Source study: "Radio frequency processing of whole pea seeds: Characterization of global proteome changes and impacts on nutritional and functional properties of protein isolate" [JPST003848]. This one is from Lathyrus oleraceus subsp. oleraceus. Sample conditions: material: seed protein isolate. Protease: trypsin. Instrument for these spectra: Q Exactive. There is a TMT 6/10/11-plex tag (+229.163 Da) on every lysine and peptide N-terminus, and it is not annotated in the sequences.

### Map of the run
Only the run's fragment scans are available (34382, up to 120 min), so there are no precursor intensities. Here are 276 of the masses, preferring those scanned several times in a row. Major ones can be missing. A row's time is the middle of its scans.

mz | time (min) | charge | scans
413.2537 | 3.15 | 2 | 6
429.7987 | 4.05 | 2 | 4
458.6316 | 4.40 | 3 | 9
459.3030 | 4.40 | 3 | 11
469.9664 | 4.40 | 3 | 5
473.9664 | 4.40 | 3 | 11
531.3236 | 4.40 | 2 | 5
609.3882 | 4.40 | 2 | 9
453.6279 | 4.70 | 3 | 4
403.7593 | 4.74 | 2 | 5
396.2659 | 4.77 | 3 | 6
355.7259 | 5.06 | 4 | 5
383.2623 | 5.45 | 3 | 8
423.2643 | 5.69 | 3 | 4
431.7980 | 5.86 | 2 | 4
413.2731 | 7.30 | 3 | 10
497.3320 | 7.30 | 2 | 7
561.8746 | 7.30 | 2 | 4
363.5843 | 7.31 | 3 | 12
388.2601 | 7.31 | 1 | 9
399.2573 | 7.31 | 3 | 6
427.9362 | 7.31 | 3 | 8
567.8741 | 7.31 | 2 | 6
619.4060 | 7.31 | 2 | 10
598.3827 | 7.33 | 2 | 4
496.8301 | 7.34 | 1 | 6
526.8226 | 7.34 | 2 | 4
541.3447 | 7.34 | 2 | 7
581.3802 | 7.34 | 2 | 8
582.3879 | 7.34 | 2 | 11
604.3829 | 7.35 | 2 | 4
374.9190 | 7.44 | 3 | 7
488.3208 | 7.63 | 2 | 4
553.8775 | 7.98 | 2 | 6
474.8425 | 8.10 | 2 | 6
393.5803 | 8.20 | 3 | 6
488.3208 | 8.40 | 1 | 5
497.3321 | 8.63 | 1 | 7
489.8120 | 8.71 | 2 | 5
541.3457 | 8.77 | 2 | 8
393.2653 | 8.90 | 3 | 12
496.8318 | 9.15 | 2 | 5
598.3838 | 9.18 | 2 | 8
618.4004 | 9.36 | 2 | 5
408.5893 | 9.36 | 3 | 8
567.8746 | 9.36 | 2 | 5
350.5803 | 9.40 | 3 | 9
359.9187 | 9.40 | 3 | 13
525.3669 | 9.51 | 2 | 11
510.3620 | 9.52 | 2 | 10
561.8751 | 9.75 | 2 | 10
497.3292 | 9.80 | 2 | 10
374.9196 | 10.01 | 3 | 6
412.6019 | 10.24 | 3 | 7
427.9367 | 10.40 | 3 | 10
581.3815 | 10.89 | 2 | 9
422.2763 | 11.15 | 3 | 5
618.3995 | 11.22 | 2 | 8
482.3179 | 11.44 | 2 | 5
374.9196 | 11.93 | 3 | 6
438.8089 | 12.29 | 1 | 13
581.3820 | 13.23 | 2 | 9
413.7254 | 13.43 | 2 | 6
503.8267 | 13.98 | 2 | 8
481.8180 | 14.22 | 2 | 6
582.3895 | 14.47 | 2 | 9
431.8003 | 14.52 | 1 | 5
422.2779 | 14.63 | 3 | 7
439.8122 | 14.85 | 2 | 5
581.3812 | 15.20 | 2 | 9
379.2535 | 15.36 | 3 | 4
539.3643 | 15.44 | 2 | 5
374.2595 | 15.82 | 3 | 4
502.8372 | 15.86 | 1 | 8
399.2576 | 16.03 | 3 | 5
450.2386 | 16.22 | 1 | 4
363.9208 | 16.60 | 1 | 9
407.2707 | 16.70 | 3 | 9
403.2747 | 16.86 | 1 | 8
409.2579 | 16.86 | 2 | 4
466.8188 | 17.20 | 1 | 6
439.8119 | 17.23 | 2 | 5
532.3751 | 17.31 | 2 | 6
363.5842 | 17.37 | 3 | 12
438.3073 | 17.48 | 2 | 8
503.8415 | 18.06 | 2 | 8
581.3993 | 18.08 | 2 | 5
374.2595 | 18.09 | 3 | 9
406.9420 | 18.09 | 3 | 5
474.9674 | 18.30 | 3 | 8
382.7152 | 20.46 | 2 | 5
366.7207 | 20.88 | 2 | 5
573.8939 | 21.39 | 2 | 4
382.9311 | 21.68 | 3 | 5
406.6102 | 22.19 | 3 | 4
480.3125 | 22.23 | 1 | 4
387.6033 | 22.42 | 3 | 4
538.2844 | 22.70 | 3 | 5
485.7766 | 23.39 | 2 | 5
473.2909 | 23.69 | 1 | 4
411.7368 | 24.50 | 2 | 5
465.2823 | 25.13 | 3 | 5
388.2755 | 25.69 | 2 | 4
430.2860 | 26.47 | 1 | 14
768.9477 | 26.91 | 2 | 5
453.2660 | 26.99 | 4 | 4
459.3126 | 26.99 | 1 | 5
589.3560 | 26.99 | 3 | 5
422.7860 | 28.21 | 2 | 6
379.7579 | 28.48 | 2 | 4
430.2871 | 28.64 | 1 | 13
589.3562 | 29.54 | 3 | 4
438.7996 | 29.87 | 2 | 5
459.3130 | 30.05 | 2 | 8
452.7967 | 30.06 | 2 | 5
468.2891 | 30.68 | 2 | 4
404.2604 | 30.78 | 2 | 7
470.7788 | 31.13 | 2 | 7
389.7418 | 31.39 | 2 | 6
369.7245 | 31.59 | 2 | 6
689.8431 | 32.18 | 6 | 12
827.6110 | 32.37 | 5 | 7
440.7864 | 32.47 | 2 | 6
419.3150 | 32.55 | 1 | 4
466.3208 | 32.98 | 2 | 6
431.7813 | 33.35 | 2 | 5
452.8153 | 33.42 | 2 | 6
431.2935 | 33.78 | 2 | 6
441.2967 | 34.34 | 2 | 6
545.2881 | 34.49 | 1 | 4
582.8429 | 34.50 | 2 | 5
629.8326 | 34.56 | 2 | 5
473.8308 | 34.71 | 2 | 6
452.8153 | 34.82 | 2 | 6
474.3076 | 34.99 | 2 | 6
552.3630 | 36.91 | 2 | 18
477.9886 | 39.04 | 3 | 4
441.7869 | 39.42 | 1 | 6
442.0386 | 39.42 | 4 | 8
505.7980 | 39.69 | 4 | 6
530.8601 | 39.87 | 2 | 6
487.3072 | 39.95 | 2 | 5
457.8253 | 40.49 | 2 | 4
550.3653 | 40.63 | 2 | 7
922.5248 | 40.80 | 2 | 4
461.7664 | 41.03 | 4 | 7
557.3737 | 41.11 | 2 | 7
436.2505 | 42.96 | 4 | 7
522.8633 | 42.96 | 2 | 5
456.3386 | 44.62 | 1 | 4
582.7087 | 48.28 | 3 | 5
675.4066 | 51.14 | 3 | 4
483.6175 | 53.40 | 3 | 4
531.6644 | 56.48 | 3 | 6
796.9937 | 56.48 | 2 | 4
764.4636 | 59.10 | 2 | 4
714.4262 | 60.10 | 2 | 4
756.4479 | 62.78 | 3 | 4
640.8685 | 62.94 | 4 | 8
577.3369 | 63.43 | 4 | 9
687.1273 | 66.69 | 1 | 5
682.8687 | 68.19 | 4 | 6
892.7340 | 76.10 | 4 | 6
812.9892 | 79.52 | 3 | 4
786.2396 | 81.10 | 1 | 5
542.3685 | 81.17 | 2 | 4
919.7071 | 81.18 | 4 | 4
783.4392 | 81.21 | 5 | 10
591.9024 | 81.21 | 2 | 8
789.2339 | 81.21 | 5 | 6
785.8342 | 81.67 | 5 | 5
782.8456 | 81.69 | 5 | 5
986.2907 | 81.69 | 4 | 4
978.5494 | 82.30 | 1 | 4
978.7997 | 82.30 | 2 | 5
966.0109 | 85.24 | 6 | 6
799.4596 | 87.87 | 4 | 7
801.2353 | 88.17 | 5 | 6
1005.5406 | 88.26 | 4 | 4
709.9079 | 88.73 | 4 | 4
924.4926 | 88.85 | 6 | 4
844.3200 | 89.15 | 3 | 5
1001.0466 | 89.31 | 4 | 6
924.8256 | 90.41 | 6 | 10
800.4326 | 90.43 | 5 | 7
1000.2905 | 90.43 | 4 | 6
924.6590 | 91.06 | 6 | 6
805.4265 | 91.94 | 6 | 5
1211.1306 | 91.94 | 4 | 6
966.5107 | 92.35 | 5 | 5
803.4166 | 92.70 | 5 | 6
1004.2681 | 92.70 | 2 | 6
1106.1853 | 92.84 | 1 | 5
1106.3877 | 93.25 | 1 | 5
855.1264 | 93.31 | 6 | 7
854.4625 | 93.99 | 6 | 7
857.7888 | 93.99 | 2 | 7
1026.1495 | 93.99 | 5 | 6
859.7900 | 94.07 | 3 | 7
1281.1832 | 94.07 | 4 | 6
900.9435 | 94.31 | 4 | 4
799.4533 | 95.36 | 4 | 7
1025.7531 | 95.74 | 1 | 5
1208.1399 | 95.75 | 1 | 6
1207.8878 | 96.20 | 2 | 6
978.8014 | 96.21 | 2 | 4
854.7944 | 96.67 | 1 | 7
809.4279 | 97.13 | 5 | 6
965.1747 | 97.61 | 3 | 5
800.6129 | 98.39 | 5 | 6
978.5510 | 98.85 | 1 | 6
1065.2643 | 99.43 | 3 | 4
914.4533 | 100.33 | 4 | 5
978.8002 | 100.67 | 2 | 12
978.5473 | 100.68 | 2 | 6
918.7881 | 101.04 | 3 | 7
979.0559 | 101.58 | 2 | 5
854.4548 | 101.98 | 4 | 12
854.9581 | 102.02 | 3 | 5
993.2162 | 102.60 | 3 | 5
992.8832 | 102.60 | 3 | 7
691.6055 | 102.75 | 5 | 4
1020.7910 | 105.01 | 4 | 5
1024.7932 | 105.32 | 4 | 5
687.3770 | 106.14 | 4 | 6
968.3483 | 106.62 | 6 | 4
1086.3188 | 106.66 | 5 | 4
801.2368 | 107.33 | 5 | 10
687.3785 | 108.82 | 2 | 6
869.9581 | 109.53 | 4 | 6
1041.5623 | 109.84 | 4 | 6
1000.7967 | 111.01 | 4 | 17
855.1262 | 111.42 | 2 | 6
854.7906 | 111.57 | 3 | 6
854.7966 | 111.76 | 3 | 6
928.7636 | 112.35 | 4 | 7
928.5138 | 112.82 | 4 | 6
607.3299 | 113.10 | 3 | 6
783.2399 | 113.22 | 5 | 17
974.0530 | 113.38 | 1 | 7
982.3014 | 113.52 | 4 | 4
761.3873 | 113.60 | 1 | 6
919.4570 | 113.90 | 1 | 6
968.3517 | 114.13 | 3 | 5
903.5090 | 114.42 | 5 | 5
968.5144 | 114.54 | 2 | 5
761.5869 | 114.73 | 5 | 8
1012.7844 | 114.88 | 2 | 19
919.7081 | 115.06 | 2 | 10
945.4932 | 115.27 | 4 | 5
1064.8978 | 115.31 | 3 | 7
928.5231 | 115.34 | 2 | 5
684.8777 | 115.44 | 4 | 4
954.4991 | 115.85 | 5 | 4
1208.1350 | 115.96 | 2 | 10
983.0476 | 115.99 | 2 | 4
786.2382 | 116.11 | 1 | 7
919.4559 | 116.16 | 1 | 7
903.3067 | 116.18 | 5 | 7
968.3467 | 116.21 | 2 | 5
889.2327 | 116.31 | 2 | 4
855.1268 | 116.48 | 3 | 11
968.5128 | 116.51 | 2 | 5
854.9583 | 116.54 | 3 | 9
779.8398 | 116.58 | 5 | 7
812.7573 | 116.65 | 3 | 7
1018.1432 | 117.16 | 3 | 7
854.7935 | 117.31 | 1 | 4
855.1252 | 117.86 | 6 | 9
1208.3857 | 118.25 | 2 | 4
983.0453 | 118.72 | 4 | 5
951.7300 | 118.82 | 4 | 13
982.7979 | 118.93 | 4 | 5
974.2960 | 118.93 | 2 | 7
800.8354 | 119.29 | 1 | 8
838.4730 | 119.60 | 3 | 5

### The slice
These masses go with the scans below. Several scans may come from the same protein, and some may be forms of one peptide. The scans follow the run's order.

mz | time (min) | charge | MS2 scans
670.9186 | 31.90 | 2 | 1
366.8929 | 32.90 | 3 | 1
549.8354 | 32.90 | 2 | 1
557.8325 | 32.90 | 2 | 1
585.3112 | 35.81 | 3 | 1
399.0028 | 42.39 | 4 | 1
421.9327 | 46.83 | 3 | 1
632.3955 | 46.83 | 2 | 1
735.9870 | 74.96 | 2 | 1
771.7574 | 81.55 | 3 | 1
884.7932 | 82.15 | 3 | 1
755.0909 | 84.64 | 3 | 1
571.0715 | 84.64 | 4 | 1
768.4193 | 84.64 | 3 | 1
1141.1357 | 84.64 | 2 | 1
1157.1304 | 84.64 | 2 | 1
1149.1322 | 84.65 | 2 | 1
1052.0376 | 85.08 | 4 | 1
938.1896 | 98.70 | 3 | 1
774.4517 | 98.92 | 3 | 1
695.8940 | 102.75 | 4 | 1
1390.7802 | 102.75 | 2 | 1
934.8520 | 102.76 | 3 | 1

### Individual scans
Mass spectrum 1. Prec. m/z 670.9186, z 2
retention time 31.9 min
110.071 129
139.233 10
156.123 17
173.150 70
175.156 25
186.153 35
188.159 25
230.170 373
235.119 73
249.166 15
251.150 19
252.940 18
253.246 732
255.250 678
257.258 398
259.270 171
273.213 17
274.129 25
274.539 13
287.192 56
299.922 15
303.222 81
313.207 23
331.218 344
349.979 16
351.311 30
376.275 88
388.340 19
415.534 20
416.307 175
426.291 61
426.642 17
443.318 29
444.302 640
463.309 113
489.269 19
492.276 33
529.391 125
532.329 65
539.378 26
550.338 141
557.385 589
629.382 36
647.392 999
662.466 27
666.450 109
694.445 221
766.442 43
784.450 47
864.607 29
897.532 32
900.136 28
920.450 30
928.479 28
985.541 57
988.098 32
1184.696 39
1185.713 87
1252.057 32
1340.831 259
Interpretation: TLLHPSSK (99%)
Fragment annotation: 647.39 [y4+], 444.30 [b2+], 557.39 [b3+], 230.17 [whole tag], 331.22 [b1+], 1340.83 [p+], 694.45 [b4+], 416.31 [a2+], 550.34 [y3+], 110.07 [immonium H], 529.39 [a3+], 463.31 [y2+], 666.45 [a4+], 376.28 [y1+], 303.22 [a1+], 235.12 [int(HP)], 532.33 [y3-H2O+], 426.29 [b2-H2O+], 784.45 [y5+], 766.44 [y5-H2O+], 629.38 [y4-H2O+], 897.53 [y6+], 539.38 [b3-H2O+], 251.15 [int(LH)]

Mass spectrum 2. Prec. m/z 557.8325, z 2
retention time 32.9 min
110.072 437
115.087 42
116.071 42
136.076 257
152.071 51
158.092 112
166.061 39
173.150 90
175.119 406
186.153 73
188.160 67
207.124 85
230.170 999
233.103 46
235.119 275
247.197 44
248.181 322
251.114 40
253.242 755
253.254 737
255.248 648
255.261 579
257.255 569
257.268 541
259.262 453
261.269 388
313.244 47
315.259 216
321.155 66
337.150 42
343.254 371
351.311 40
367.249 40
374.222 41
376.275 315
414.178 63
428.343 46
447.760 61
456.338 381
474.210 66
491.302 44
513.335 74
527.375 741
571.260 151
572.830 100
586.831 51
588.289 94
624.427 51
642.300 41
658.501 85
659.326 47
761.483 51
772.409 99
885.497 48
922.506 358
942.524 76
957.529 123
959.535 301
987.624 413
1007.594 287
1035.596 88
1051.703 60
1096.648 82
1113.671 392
Interpretation: LLAPH[Oxidation]YR (65%)
Fragment annotation: 230.17 [whole tag], 527.38 [b3+], 110.07 [immonium H], 175.12 [y1+], 456.34 [b2+], 343.25 [b1+], 136.08 [immonium Y], 315.26 [a1+], 571.26 [y4-NH3+], 158.09 [y1-NH3+], 772.41 [y6+], 588.29 [y4+], 321.16 [y2-NH3+], 474.21 [y3-NH3+], 414.18 [int(PH[Oxidation]Y)], 624.43 [b4+], 659.33 [y5+], 428.34 [a2+], 642.30 [y5-NH3+]

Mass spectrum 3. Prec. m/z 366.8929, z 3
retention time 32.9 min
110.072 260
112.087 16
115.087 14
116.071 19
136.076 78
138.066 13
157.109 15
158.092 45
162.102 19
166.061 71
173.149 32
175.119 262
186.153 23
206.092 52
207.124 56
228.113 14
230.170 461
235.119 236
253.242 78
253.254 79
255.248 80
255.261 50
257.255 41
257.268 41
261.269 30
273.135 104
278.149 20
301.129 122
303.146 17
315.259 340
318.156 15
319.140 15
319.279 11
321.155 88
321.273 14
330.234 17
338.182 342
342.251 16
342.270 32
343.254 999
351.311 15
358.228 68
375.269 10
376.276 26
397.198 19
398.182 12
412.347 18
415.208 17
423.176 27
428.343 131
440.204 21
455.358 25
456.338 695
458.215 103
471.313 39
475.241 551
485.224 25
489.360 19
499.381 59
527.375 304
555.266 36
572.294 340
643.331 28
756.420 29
Interpretation: LLAPHYR (99%)
Fragment annotation: 343.25 [b1+], 456.34 [b2+], 475.24 [y3+], 230.17 [whole tag], 338.18 [y2+], 315.26 [a1+], 572.29 [y4+], 527.38 [b3+], 175.12 [y1+], 110.07 [immonium H], 235.12 [int(PH)], 428.34 [a2+], 301.13 [int(HY)], 273.14 [int(HY-CO)], 458.22 [y3-NH3+], 321.16 [y2-NH3+], 136.08 [immonium Y], 499.38 [a3+], 207.12 [int(PH-CO)], 158.09 [y1-NH3+], 555.27 [y4-NH3+], 756.42 [y6+], 643.33 [y5+], 112.09 [immonium R-NH3], 157.11 [y1-H2O+], 398.18 [int(PHY)]

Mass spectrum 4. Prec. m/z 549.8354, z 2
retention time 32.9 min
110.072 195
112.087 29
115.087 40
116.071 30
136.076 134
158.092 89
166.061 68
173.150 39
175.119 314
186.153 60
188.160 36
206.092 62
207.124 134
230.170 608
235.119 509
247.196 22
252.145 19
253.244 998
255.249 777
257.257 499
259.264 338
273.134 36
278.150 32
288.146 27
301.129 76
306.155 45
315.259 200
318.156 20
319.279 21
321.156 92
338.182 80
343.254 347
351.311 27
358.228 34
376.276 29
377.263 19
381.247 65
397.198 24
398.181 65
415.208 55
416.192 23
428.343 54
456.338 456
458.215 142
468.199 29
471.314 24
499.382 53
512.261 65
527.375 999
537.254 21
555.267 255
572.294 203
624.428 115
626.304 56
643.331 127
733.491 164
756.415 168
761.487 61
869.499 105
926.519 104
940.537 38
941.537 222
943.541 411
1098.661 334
The same neutral mass as scan 3, at another charge and at about the same time. The peaks in common include that scan's b1+, b2+, b3+, y1+, y2+, y4+, y5+ and y6+.
Interpretation: LLAPHYR (99%)
Fragment annotation: 527.38 [b3+], 230.17 [whole tag], 456.34 [b2+], 343.25 [b1+], 1098.66 [p+], 175.12 [y1+], 555.27 [y4-NH3+], 572.29 [y4+], 315.26 [a1+], 110.07 [immonium H], 756.42 [y6+], 733.49 [a5+], 458.22 [y3-NH3+], 136.08 [immonium Y], 643.33 [y5+], 624.43 [b4+], 321.16 [y2-NH3+], 158.09 [y1-NH3+], 338.18 [y2+], 398.18 [int(PHY)], 381.25 [b5++], 761.49 [b5+], 626.30 [y5-NH3+], 428.34 [a2+], 499.38 [a3+], 306.16 [int(APH)], 112.09 [immonium R-NH3]

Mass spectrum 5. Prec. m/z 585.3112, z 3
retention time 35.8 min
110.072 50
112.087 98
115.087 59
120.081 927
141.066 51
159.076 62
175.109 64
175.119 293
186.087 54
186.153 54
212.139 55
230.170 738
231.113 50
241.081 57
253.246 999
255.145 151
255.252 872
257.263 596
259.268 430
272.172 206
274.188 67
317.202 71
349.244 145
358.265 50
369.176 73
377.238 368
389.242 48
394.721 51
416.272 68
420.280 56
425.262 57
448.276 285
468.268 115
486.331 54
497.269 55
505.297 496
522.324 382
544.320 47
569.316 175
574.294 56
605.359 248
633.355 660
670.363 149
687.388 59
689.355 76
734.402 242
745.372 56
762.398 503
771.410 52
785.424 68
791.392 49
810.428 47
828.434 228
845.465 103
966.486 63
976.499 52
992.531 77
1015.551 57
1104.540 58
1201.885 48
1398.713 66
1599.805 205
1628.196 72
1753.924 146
Interpretation: FAGQEFGTTTGRPR (99%)
Fragment annotation: 120.08 [immonium F], 230.17 [whole tag], 633.36 [b4+], 762.40 [b5+], 505.30 [b3+], 377.24 [b1+], 175.12 [y1+], 448.28 [b2+], 605.36 [a4+], 734.40 [a5+], 828.43 [y8-NH3+], 272.17 [y2+], 569.32 [y5-NH3+], 255.15 [y2-NH3+], 670.36 [y6-NH3+], 1753.92 [p+], 349.24 [a1+], 468.27 [y4-NH3+], 845.47 [y8+], 112.09 [immonium R-NH3], 992.53 [y9+], 689.36 [y13++], 966.49 [b7+], 159.08 [int(GT)], 687.39 [y6+], 1104.54 [y10-NH3+], 420.28 [a2+], 745.37 [b5-NH3+], 186.09 [int(GQ)], 771.41 [y7-NH3+], 141.07 [int(GT-H2O)], 394.72 [y7++]

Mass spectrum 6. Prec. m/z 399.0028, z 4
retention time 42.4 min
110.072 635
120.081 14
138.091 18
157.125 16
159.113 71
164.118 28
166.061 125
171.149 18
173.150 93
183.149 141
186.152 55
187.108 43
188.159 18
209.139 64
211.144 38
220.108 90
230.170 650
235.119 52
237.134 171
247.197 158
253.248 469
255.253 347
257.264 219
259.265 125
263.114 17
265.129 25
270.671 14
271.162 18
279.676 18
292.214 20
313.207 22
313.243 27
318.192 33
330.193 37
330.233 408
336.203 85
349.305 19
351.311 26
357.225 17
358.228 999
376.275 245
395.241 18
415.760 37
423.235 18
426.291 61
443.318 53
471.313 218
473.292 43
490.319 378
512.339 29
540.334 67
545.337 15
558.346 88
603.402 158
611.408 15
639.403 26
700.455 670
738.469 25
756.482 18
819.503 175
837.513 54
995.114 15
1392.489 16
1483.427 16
Interpretation: QLSVVHPINK (99%)
Fragment annotation: 358.23 [b1+], 700.46 [y4+], 230.17 [whole tag], 110.07 [immonium H], 330.23 [a1+], 490.32 [y2+], 376.28 [y1+], 471.31 [b2+], 237.13 [int(VH)], 603.40 [y3+], 183.15 [int(PI-CO)], 558.35 [b3+], 336.20 [int(VVH)], 159.11 [int(SV-CO)], 540.33 [b3-H2O+], 209.14 [int(VH-CO)], 837.51 [y5+], 443.32 [a2+], 235.12 [int(HP)], 473.29 [y2-NH3+], 187.11 [int(SV)], 211.14 [int(PI)], 639.40 [b4-H2O+], 738.47 [b5-H2O+], 423.24 [int(SVVH)], 756.48 [b5+]

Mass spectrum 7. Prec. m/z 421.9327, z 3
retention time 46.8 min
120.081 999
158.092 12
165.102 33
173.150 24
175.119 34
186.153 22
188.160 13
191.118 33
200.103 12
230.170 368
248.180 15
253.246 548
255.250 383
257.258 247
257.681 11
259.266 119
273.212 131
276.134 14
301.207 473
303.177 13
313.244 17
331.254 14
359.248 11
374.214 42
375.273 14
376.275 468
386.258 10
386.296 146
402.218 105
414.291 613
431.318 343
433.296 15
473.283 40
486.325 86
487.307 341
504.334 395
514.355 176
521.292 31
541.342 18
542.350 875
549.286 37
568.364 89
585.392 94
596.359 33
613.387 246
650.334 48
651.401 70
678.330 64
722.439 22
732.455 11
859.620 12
Interpretation: ALQAFQK (99%)
Fragment annotation: 120.08 [immonium F], 542.35 [b3+], 414.29 [b2+], 301.21 [b1+], 376.28 [y1+], 504.33 [y2+], 230.17 [whole tag], 487.31 [y2-NH3+], 613.39 [b4+], 514.36 [a3+], 386.30 [a2+], 273.21 [a1+], 585.39 [a4+], 486.33 [y2-H2O+], 651.40 [y3+], 596.36 [b4-NH3+], 722.44 [y4+], 276.13 [int(FQ)], 200.10 [int(QA)], 359.25 [y1-NH3+]

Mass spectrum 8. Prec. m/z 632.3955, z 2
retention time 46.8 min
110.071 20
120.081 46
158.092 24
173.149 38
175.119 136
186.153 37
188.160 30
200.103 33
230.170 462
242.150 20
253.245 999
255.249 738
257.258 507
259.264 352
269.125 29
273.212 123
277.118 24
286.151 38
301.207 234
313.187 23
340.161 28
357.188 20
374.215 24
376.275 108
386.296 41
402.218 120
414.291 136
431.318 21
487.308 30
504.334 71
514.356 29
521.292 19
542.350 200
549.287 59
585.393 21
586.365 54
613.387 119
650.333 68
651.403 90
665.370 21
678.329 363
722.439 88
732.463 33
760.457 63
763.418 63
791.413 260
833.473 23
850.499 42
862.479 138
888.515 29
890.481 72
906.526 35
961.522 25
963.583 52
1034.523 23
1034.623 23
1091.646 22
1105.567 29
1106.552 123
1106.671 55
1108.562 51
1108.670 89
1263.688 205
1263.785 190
Same neutral mass as scan 7, in a different charge state and at about the same time. Shared peaks include that scan's b1+, b2+, b3+, b4+, y1+, y2+, y3+ and y4+.
Interpretation: ALQAFQK (99%)
Fragment annotation: 230.17 [whole tag], 301.21 [b1+], 542.35 [b3+], 1263.79 [p+], 414.29 [b2+], 273.21 [a1+], 613.39 [b4+], 376.28 [y1+], 651.40 [y3+], 722.44 [y4+], 504.33 [y2+], 760.46 [b5+], 963.58 [y6+], 120.08 [immonium F], 850.50 [y5+], 386.30 [a2+], 732.46 [a5+], 487.31 [y2-NH3+], 514.36 [a3+], 888.52 [b6+], 313.19 [int(LQA)], 833.47 [y5-NH3+], 585.39 [a4+]
Another precursor seems to contribute: GDFELVAQR, 2+, precursor 632.35. Ions: 175.12 [y1+], 374.22 [y3+], 402.22 [b2+], 549.29 [b3+], 586.37 [y5+], 678.33 [b4+], 791.41 [b5+], 862.48 [y7+], 890.48 [b6+], 961.52 [b7+]

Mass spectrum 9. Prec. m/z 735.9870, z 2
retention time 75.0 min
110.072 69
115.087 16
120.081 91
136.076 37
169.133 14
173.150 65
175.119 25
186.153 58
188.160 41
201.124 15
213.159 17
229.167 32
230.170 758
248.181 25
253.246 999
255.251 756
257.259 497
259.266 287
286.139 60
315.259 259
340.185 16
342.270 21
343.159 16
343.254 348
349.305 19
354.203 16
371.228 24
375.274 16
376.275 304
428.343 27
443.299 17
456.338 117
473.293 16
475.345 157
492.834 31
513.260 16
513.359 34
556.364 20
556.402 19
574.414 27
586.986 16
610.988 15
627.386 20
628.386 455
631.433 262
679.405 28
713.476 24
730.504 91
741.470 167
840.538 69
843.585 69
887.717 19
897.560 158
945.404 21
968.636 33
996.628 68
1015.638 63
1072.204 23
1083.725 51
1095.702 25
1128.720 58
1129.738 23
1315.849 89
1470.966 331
Interpretation: IIGDLVGVVK (99%)
Fragment annotation: 230.17 [whole tag], 628.39 [b4+], 343.25 [b1+], 1470.97 [p+], 376.28 [y1+], 631.43 [y4+], 315.26 [a1+], 741.47 [b5+], 897.56 [b7+], 475.35 [y2+], 456.34 [b2+], 730.50 [y5+], 840.54 [b6+], 843.59 [y6+], 996.63 [b8+], 1015.64 [y8+], 286.14 [int(IGD)], 1128.72 [y9+], 513.36 [b3+], 968.64 [a8+], 428.34 [a2+], 574.41 [y3+], 1095.70 [b9+], 713.48 [y5-NH3+], 556.40 [y3-H2O+]

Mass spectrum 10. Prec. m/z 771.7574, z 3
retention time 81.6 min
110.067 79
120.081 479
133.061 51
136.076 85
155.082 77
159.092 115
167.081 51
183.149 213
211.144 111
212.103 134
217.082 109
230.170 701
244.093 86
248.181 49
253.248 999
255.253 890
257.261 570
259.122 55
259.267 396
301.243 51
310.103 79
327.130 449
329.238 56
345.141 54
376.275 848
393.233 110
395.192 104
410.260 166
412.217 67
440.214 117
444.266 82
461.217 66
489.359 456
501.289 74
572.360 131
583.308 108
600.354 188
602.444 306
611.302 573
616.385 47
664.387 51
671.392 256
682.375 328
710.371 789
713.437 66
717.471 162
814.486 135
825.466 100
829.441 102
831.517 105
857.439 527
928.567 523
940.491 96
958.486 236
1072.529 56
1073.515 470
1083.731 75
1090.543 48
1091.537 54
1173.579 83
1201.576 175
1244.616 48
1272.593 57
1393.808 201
Interpretation: YW[Dioxidation]VFTDQALPNDLIK (90%)
Fragment annotation: 376.28 [y1+], 710.37 [b3+], 230.17 [whole tag], 611.30 [b2+], 857.44 [b4+], 928.57 [y6+], 120.08 [immonium F], 1073.52 [b6+], 489.36 [y2+], 327.13 [int(PND)], 682.38 [a3+], 602.44 [y3+], 958.49 [b5+], 183.15 [int(LP-CO)], 1201.58 [b7+], 717.47 [y4+], 814.49 [y5-NH3+], 212.10 [int(PN)], 440.21 [int(LPND)], 159.09 [immonium W], 211.14 [int(LP)], 393.23 [b1+], 217.08 [int(TD)], 583.31 [a2+], 831.52 [y5+], 829.44 [a4+], 244.09 [int(DQ)], 136.08 [immonium Y], 1173.58 [a7+], 345.14 [int(TDQ)]

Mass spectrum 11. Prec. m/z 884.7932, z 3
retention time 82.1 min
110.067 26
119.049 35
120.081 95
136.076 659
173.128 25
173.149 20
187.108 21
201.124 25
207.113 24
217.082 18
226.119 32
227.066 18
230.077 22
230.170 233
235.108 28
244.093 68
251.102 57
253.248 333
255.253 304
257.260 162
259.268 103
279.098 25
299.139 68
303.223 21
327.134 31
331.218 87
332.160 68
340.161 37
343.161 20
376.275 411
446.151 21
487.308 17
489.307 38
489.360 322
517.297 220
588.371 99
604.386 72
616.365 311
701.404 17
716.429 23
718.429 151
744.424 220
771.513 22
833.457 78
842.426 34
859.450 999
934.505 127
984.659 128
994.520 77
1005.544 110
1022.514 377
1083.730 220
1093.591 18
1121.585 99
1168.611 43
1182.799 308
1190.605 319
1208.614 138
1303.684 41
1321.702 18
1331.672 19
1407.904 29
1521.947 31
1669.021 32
Interpretation: TWVQDYVSLYYATDNDIK (99%)
Fragment annotation: 859.45 [b5+], 136.08 [immonium Y], 376.28 [y1+], 1022.51 [b6+], 489.36 [y2+], 1190.61 [b8-H2O+], 616.37 [b3+], 230.17 [whole tag], 517.30 [b2+], 744.42 [b4+], 718.43 [y4+], 1208.61 [b8+], 934.51 [y6+], 1005.54 [y7+], 1121.59 [b7+], 588.37 [a3+], 331.22 [b1+], 833.46 [y5+], 994.52 [a6+], 604.39 [y3+], 244.09 [int(QD)], 299.14 [int(YY-CO)], 251.10 [int(DY-CO)], 1168.61 [y8+], 1303.68 [b9-H2O+], 489.31 [a2+], 842.43 [b5-NH3+], 327.13 [int(YY)], 235.11 [int(YA)], 173.13 [int(SL-CO)], 201.12 [int(SL)], 279.10 [int(DY)], 207.11 [int(YA-CO)], 716.43 [a4+], 230.08 [int(DN)], 187.11 [int(VS)], 303.22 [a1+], 446.15 [int(TDND)], 343.16 [int(VQD)], 1331.67 [y9+], 1321.70 [b9+], 1093.59 [a7+], 217.08 [int(TD)], 701.40 [y4-NH3+]

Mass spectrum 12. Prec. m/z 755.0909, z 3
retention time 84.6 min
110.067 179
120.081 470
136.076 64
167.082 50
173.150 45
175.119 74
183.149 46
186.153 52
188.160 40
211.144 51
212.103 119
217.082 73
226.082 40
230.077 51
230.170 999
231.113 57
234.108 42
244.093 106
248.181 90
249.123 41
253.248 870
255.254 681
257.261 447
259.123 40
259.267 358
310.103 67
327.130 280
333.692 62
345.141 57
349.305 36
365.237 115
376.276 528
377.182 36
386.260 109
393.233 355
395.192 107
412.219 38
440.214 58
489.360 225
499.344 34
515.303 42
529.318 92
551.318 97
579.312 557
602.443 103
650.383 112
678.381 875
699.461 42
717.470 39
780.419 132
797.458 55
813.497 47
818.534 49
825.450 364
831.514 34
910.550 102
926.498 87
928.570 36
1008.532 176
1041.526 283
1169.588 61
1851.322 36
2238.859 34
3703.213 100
Interpretation: not identified

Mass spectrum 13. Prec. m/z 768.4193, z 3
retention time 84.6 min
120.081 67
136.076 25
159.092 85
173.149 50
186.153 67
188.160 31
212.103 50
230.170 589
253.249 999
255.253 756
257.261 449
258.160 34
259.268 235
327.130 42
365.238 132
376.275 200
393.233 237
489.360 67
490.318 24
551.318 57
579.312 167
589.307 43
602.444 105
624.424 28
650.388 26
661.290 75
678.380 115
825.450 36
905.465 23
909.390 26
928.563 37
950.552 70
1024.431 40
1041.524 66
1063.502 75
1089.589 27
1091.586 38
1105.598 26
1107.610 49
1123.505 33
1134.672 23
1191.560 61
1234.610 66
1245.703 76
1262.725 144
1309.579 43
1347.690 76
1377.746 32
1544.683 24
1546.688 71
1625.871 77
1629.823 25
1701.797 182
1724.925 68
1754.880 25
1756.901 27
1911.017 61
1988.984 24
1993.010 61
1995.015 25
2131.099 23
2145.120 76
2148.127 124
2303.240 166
Compared with scan 10, this peptide measures about 10.01 Da lighter. The peaks in common include scan 10's b1+, y1+, y2+, y3+ and y6+. Shifted by that mass: that scan's b6+ to 1063.50, b7+ to 1191.56.
Interpretation: YWVFTDQALPNDLIK with a sodium ion in place of a proton (+21.982 Da) (unlocalised) (90%)
Fragment annotation: 230.17 [whole tag], 393.23 [b1+], 376.28 [y1+], 1701.80 [b12+], 579.31 [b2+], 2303.24 [p+], 365.24 [a1+], 678.38 [b3+], 602.44 [y3+], 159.09 [immonium W], 1625.87 [y12+], 1063.50 [b6+], 1724.93 [y13+], 489.36 [y2+], 120.08 [immonium F], 1911.02 [y14+], 1191.56 [b7+], 551.32 [a2+], 327.13 [int(PND)], 928.56 [y6+], 825.45 [b4+], 1377.75 [y10+], 650.39 [a3+], 136.08 [immonium Y]

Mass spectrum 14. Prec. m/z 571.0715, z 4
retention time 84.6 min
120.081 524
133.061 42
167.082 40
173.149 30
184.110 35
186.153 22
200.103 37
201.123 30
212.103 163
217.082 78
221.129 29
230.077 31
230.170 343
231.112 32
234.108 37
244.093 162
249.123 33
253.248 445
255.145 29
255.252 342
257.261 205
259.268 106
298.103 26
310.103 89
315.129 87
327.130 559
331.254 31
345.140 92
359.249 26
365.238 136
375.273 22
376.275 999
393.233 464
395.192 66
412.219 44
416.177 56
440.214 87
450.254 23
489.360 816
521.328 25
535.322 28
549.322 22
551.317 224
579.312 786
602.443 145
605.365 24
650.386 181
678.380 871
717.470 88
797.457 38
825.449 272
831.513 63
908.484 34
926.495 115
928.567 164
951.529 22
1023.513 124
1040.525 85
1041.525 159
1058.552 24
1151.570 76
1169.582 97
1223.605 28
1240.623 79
Against scan 13, the neutral mass is about 21.98 Da lighter. Shared peaks include scan 13's b1+, b2+, b3+, b4+, y1+, y2+, y3+ and y6+. Moved by the same mass: that scan's b6+ to 1041.53, b7+ to 1169.58.
Interpretation: YWVFTDQALPNDLIK (99%)
Fragment annotation: 376.28 [y1+], 678.38 [b3+], 489.36 [y2+], 579.31 [b2+], 327.13 [int(PND)], 120.08 [immonium F], 393.23 [b1+], 230.17 [whole tag], 825.45 [b4+], 551.32 [a2+], 650.39 [a3+], 928.57 [y6+], 212.10 [int(PN)], 244.09 [int(DQ)], 1041.53 [b6+], 602.44 [y3+], 365.24 [a1+], 1023.51 [b6-H2O+], 926.50 [b5+], 1169.58 [b7+], 345.14 [int(TDQ)], 717.47 [y4+], 315.13 [int(DQA)], 440.21 [int(LPND)], 1240.62 [b8+], 217.08 [int(TD)], 1151.57 [b7-H2O+], 831.51 [y5+], 416.18 [int(TDQA)], 797.46 [a4+], 200.10 [int(QA)], 908.48 [b5-H2O+], 249.12 [int(FT)], 231.11 [int(FT-H2O)], 230.08 [int(ND)], 221.13 [int(FT-CO)], 359.25 [y1-NH3+], 521.33 [y7++]

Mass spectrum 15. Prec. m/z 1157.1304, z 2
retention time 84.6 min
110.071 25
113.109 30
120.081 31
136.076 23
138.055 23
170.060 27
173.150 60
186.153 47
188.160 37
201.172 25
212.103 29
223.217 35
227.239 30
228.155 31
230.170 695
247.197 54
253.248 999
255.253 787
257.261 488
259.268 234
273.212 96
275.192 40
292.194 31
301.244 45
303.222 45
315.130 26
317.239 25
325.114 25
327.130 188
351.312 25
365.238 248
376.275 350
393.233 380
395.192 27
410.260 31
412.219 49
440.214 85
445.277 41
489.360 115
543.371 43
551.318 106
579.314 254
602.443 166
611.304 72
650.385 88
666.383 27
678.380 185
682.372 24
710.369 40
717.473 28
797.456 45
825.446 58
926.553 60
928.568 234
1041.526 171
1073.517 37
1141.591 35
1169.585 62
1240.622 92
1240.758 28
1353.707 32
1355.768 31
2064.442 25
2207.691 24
Interpretation: no confident match

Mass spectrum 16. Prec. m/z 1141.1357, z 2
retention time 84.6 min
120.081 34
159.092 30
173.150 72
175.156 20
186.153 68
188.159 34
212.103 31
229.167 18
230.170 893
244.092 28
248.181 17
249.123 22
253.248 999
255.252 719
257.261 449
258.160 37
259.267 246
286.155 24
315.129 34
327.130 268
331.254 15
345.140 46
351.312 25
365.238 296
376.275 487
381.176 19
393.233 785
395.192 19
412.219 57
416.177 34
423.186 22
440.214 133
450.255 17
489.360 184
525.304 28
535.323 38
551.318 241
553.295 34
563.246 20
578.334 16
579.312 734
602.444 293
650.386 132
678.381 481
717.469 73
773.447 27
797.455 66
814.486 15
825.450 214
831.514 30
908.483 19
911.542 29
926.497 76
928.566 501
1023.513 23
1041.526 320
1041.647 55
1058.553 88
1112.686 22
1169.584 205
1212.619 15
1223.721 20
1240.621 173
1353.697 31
Same neutral mass as scan 14, at another charge and at about the same time. Shared peaks include scan 14's b7+, b8+, y1+, y2+, y3+, y4+, y5+ and y6+.
Interpretation: YWVFTDQALPNDLIK (99%)
Fragment annotation: 230.17 [whole tag], 393.23 [b1+], 579.31 [b2+], 928.57 [y6+], 376.28 [y1+], 678.38 [b3+], 1041.53 [b6+], 365.24 [a1+], 602.44 [y3+], 327.13 [int(PND)], 551.32 [a2+], 825.45 [b4+], 1169.58 [b7+], 489.36 [y2+], 1240.62 [b8+], 440.21 [int(LPND)], 650.39 [a3+], 926.50 [b5+], 717.47 [y4+], 797.46 [a4+], 1041.65 [y7+], 345.14 [int(TDQ)], 258.16 [int(WV-CO)], 315.13 [int(DQA)], 120.08 [immonium F], 416.18 [int(TDQA)], 553.30 [int(PNDLI)], 1353.70 [b9+], 212.10 [int(PN)], 831.51 [y5+], 159.09 [immonium W], 911.54 [y6-NH3+], 244.09 [int(DQ)], 286.16 [int(WV)], 1023.51 [b6-H2O+], 249.12 [int(FT)], 1112.69 [y8+], 1223.72 [y9-NH3+], 908.48 [b5-H2O+], 814.49 [y5-NH3+], 1212.62 [a8+]

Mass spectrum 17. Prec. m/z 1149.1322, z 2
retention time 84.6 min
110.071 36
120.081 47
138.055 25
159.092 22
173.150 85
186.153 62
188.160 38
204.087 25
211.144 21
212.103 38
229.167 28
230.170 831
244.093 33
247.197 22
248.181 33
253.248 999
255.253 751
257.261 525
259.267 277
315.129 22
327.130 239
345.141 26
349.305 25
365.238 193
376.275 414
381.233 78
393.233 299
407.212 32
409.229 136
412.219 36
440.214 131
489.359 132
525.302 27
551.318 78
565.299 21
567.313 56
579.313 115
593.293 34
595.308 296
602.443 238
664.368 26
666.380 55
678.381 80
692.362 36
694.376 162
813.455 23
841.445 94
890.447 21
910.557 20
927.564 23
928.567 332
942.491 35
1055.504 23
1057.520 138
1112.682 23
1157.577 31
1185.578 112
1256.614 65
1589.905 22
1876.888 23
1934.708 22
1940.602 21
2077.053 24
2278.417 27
Compared with scan 14, the neutral mass is about 15.99 Da heavier. The peaks in common include scan 14's b1+, y1+, y2+, y3+ and y6+. Shifted by that mass: that scan's b2+ to 595.31, b3+ to 694.38, b4+ to 841.45, b5+ to 942.49, b6+ to 1057.52.
Interpretation: YW[Oxidation]VFTDQALPNDLIK (70%)
Fragment annotation: 230.17 [whole tag], 376.28 [y1+], 928.57 [y6+], 393.23 [b1+], 595.31 [b2+], 327.13 [int(PND)], 602.44 [y3+], 365.24 [a1+], 694.38 [b3+], 1057.52 [b6+], 489.36 [y2+], 440.21 [int(LPND)], 1185.58 [b7+], 841.45 [b4+], 1256.61 [b8+], 567.31 [a2+], 666.38 [a3+], 120.08 [immonium F], 942.49 [b5+], 1157.58 [a7+], 345.14 [int(TDQ)], 1112.68 [y8+], 159.09 [immonium W], 315.13 [int(DQA)], 910.56 [y6-H2O+]

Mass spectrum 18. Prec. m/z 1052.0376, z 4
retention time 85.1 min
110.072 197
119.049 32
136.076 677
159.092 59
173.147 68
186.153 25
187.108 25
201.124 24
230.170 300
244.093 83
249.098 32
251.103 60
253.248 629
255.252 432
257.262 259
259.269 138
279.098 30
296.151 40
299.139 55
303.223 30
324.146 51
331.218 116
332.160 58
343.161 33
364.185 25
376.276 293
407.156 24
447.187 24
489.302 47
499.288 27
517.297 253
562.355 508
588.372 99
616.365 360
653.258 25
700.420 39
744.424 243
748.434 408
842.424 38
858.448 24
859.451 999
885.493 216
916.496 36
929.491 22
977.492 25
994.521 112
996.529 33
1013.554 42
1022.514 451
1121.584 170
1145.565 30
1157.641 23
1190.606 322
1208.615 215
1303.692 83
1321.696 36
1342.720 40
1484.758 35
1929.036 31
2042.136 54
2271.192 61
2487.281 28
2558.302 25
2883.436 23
Against scan 11, this peptide measures about 1552.76 Da heavier. The peaks in common include scan 11's b3+, b4+, b5+, b6+, b7+, b8+, b9+ and y1+. Shifted by that mass: scan 11's y2+ to 2042.14 (y12+ here), y4+ to 2271.19 (y14+ here), y6+ to 2487.28 (y16+ here), y7+ to 2558.30 (y17+ here).
Interpretation: TWVQDYVSLYYATDNDIKNDSELQHWWK (99%)
Fragment annotation: 859.45 [b5+], 136.08 [immonium Y], 562.36 [y2+], 1022.51 [b6+], 748.43 [y3+], 616.37 [b3+], 1190.61 [b8-H2O+], 230.17 [whole tag], 376.28 [y1+], 517.30 [b2+], 744.42 [b4+], 885.49 [y4+], 1208.62 [b8+], 110.07 [immonium H], 1121.58 [b7+], 331.22 [b1+], 994.52 [a6+], 588.37 [a3+], 244.09 [int(QD)], 1303.69 [b9-H2O+], 2271.19 [y14+], 251.10 [int(DY-CO)], 159.09 [immonium W], 2042.14 [y12+], 324.15 [int(HW)], 489.30 [a2+], 1013.55 [y5+], 296.15 [int(HW-CO)], 1342.72 [y8+], 700.42 [int(NDIK)], 842.42 [b5-NH3+], 1321.70 [b9+], 1484.76 [b10+], 996.53 [y5-NH3+], 343.16 [int(VQD)], 1929.04 [y11+], 279.10 [int(DY)], 303.22 [a1+], 2487.28 [y16+], 499.29 [b2-H2O+], 364.19 [int(SLY)], 2558.30 [y17+], 187.11 [int(VS)], 201.12 [int(SL)], 407.16 [int(QDY)]

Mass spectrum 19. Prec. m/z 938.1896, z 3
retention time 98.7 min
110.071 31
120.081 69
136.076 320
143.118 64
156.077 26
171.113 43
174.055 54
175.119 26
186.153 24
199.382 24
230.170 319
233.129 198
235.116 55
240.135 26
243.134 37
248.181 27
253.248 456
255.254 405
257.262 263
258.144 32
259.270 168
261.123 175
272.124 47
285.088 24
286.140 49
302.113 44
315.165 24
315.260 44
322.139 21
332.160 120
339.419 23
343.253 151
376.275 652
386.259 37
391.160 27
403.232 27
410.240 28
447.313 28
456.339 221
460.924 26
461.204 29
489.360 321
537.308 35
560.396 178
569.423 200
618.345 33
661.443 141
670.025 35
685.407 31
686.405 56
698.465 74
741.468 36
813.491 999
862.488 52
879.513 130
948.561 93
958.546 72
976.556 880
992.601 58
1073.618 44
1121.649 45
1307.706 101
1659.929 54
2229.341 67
Interpretation: LLIEDYPYAVDGLEIW[Dioxidation]TAIK (90%)
Fragment annotation: 813.49 [b5+], 976.56 [b6+], 376.28 [y1+], 489.36 [y2+], 136.08 [immonium Y], 230.17 [whole tag], 456.34 [b2+], 569.42 [b3+], 233.13 [int(YP-CO)], 560.40 [y3+], 261.12 [int(YP)], 343.25 [b1+], 661.44 [y4+], 879.51 [y5+], 332.16 [int(IW[Dioxidation])], 1307.71 [b9+], 948.56 [a6+], 698.47 [b4+], 958.55 [b6-H2O+], 143.12 [int(AV-CO)], 992.60 [y6+], 862.49 [y5-NH3+], 286.14 [int(AVD)], 272.12 [int(VDG)], 1121.65 [y7+], 315.26 [a1+], 1073.62 [b7+], 171.11 [int(AV)], 243.13 [int(IE)], 461.20 [int(EIW[Dioxidation])], 391.16 [int(W[Dioxidation]TA)]

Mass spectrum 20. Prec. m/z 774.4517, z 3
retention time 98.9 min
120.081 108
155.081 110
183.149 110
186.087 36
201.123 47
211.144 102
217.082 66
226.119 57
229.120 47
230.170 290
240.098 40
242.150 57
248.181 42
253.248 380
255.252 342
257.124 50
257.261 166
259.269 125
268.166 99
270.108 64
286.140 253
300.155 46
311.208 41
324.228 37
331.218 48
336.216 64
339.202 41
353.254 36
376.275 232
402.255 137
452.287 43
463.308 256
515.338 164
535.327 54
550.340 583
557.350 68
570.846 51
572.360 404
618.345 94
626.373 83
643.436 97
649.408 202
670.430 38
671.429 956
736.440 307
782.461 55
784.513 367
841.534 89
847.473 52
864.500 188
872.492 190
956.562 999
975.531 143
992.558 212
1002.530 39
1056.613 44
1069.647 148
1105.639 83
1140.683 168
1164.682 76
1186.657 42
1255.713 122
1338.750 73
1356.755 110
Interpretation: LDVLSDLAEIQLGVSYK (85%)
Fragment annotation: 230.17 [whole tag], 376.28 [y1+], 872.49 [b6+], 626.37 [y3+], 557.35 [b3+], 782.46 [y5+], 1056.61 [b8+], 670.43 [b4+]
Another precursor seems to contribute: TAIGVLGDLADTLGGAAGPLIQQSVSSK, 4+, precursor 775.19. Ions: 402.26 [b2+], 463.31 [y2+], 515.34 [b3+], 550.34 [y3+], 572.36 [b4+], 649.41 [y4+], 671.43 [b5+], 736.44 [y5+], 784.51 [b6+], 841.53 [b7+], 864.50 [y6+], 956.56 [b8+], 992.56 [y7+], 1069.65 [b9+], 1105.64 [y8+], 1140.68 [b10+], 1255.71 [b11+], 1356.76 [b12+]

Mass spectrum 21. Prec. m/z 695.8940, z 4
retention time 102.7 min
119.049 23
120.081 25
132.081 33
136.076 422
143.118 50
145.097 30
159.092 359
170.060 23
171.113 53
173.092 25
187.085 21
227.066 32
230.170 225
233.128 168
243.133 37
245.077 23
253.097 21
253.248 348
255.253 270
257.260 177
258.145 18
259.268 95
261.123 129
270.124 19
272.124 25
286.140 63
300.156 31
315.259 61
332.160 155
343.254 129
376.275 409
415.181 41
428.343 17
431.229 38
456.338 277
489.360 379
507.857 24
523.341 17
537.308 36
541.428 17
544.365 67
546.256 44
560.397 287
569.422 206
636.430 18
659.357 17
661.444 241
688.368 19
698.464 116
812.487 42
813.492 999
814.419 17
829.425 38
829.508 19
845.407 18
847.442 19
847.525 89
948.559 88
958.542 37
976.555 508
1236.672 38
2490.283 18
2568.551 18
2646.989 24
Compared with scan 19, the neutral mass is about 32.00 Da lighter. Recurring here: scan 19's b3+, b4+, b5+, b6+, y1+, y2+, y3+ and y4+. Shifted by that mass: scan 19's y5+ to 847.53.
Interpretation: LLIEDYPYAVDGLEIWTAIK (99%)
Fragment annotation: 813.49 [b5+], 976.56 [b6+], 136.08 [immonium Y], 376.28 [y1+], 489.36 [y2+], 159.09 [immonium W], 560.40 [y3+], 456.34 [b2+], 661.44 [y4+], 230.17 [whole tag], 569.42 [b3+], 233.13 [int(YP-CO)], 332.16 [int(PYA)], 261.12 [int(YP)], 343.25 [b1+], 698.46 [b4+], 847.53 [y5+], 948.56 [a6+], 286.14 [int(AVD)], 315.26 [a1+], 171.11 [int(AV)], 143.12 [int(AV-CO)], 546.26 [int(PYAVD)], 415.18 [int(DGLE)], 1236.67 [b8+], 431.23 [int(PYAV)], 243.13 [int(IE)], 958.54 [b6-H2O+], 227.07 [int(ED-H2O)], 300.16 [int(GLE)], 145.10 [int(TA-CO)], 272.12 [int(VDG)], 173.09 [int(TA)], 245.08 [int(ED)], 829.51 [y5-H2O+], 541.43 [a3+], 428.34 [a2+]

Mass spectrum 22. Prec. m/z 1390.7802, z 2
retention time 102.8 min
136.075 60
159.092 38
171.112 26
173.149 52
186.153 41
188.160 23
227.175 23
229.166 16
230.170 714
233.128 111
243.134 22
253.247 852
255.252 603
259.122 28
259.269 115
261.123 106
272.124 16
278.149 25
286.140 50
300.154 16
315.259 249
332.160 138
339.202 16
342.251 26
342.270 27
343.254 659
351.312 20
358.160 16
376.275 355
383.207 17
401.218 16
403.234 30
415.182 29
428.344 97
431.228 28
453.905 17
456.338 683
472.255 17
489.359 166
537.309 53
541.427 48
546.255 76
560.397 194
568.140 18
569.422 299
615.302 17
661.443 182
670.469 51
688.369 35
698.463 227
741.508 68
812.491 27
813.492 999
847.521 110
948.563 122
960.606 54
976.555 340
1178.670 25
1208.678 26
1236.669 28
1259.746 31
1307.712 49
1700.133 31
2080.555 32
Same neutral mass as scan 21, in a different charge state and at about the same time. The peaks in common include scan 21's b5+, b6+, b8+, y1+, y2+, y3+, y4+ and y5+.
Interpretation: LLIEDYPYAVDGLEIWTAIK (99%)
Fragment annotation: 813.49 [b5+], 230.17 [whole tag], 456.34 [b2+], 343.25 [b1+], 376.28 [y1+], 976.56 [b6+], 569.42 [b3+], 315.26 [a1+], 698.46 [b4+], 560.40 [y3+], 661.44 [y4+], 489.36 [y2+], 332.16 [int(PYA)], 948.56 [a6+], 233.13 [int(YP-CO)], 847.52 [y5+], 261.12 [int(YP)], 428.34 [a2+], 546.26 [int(PYAVD)], 136.08 [immonium Y], 960.61 [y6+], 670.47 [a4+], 286.14 [int(AVD)], 1307.71 [b9+], 541.43 [a3+], 159.09 [immonium W], 1259.75 [y9+], 415.18 [int(DGLE)], 1236.67 [b8+], 431.23 [int(PYAV)], 171.11 [int(AV)], 1208.68 [a8+], 227.18 [int(LI)], 243.13 [int(IE)], 472.26 [int(IWTA)], 383.21 [int(IWT-H2O)], 358.16 [int(IED)], 401.22 [int(IWT)], 272.12 [int(VDG)], 300.15 [int(GLE)]

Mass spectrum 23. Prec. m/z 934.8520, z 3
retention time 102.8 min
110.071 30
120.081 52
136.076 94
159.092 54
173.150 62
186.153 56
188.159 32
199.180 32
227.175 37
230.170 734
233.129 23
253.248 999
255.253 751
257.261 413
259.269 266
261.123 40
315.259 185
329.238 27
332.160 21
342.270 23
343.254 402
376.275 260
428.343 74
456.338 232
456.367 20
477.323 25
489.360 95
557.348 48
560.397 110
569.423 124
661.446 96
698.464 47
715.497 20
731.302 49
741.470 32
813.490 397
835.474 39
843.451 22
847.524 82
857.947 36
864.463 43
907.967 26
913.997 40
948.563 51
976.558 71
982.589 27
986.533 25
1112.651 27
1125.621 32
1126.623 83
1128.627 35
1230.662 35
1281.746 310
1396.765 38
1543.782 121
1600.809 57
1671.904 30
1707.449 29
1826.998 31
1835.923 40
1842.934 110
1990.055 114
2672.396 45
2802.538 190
Against scan 21, this peptide measures about 21.99 Da heavier. Shared peaks include that scan's b4+, b5+, b6+, y1+, y2+, y3+, y4+ and y5+.
Interpretation: LLIEDYPYAVDGLEIWTAIK and a sodium ion in place of a proton (+21.982 Da), position not fixed by the fragments (90%)
Fragment annotation: 230.17 [whole tag], 343.25 [b1+], 813.49 [b5+], 376.28 [y1+], 456.34 [b2+], 2802.54 [p+], 315.26 [a1+], 569.42 [b3+], 1543.78 [b11+], 1990.06 [y15+], 560.40 [y3+], 1842.93 [b14+], 661.45 [y4+], 489.36 [y2+], 136.08 [immonium Y], 847.52 [y5+], 428.34 [a2+], 976.56 [b6+], 1600.81 [b12+], 159.09 [immonium W], 948.56 [a6+], 698.46 [b4+], 914.00 [y14++], 1396.77 [y10+], 1827.00 [y14+], 986.53 [y15-H2O++], 332.16 [int(PYA)]

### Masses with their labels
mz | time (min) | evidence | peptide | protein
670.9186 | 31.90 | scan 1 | TLLHPSSK | LOX1.2
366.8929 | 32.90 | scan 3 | LLAPHYR | LOX1.2
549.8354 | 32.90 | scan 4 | LLAPHYR | LOX1.2
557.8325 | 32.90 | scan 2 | LLAPH[Oxidation]YR (uncertain) | LOX1.2, if the peptide is right
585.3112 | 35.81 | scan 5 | FAGQEFGTTTGRPR | PURA
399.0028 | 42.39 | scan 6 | QLSVVHPINK | LOX1.2
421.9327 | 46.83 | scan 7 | ALQAFQK | LOX1.2
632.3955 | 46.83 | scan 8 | ALQAFQK | LOX1.2
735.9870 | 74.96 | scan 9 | IIGDLVGVVK | PURA
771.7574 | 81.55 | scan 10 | YW[Dioxidation]VFTDQALPNDLIK | LOX1.2
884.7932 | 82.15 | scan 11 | TWVQDYVSLYYATDNDIK | LOX1.2
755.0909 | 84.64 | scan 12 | unlabelled | -
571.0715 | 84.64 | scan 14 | YWVFTDQALPNDLIK | LOX1.2
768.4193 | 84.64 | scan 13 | YWVFTDQALPNDLIK with a sodium ion in place of a proton (+21.982 Da) (unlocalised) | LOX1.2
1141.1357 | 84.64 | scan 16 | YWVFTDQALPNDLIK | LOX1.2
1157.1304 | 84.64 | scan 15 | unlabelled | -
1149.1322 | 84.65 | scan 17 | YW[Oxidation]VFTDQALPNDLIK (uncertain) | LOX1.2, if the peptide is right
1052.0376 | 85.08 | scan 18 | TWVQDYVSLYYATDNDIKNDSELQHWWK | LOX1.2
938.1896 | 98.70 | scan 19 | LLIEDYPYAVDGLEIW[Dioxidation]TAIK | LOX1.2
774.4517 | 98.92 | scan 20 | LDVLSDLAEIQLGVSYK | PURA
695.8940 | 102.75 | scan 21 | LLIEDYPYAVDGLEIWTAIK | LOX1.2
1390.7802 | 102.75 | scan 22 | LLIEDYPYAVDGLEIWTAIK | LOX1.2
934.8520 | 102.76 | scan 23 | LLIEDYPYAVDGLEIWTAIK with a sodium ion in place of a proton (+21.982 Da); the site is not settled | LOX1.2

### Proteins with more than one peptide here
- Scans 1, 3, 4, 6, 7, 8, 10, 11, 13, 14, 16, 18, 19, 21, 22 and 23: 8 peptides of Seed linoleate 9S-lipoxygenase-2 (LOX1.2, P14856). These scans cover residues 542-558, 599-613, 629-676, 804-810 and 843-850 of its 864 residues. Scans 2 and 17 may belong here too.
- Scans 5, 9 and 20: 3 peptides of Adenylosuccinate synthetase, chloroplastic (PURA, A0A9D5AYP6). These scans cover residues 319-328, 353-366 and 393-409 of its 486 residues.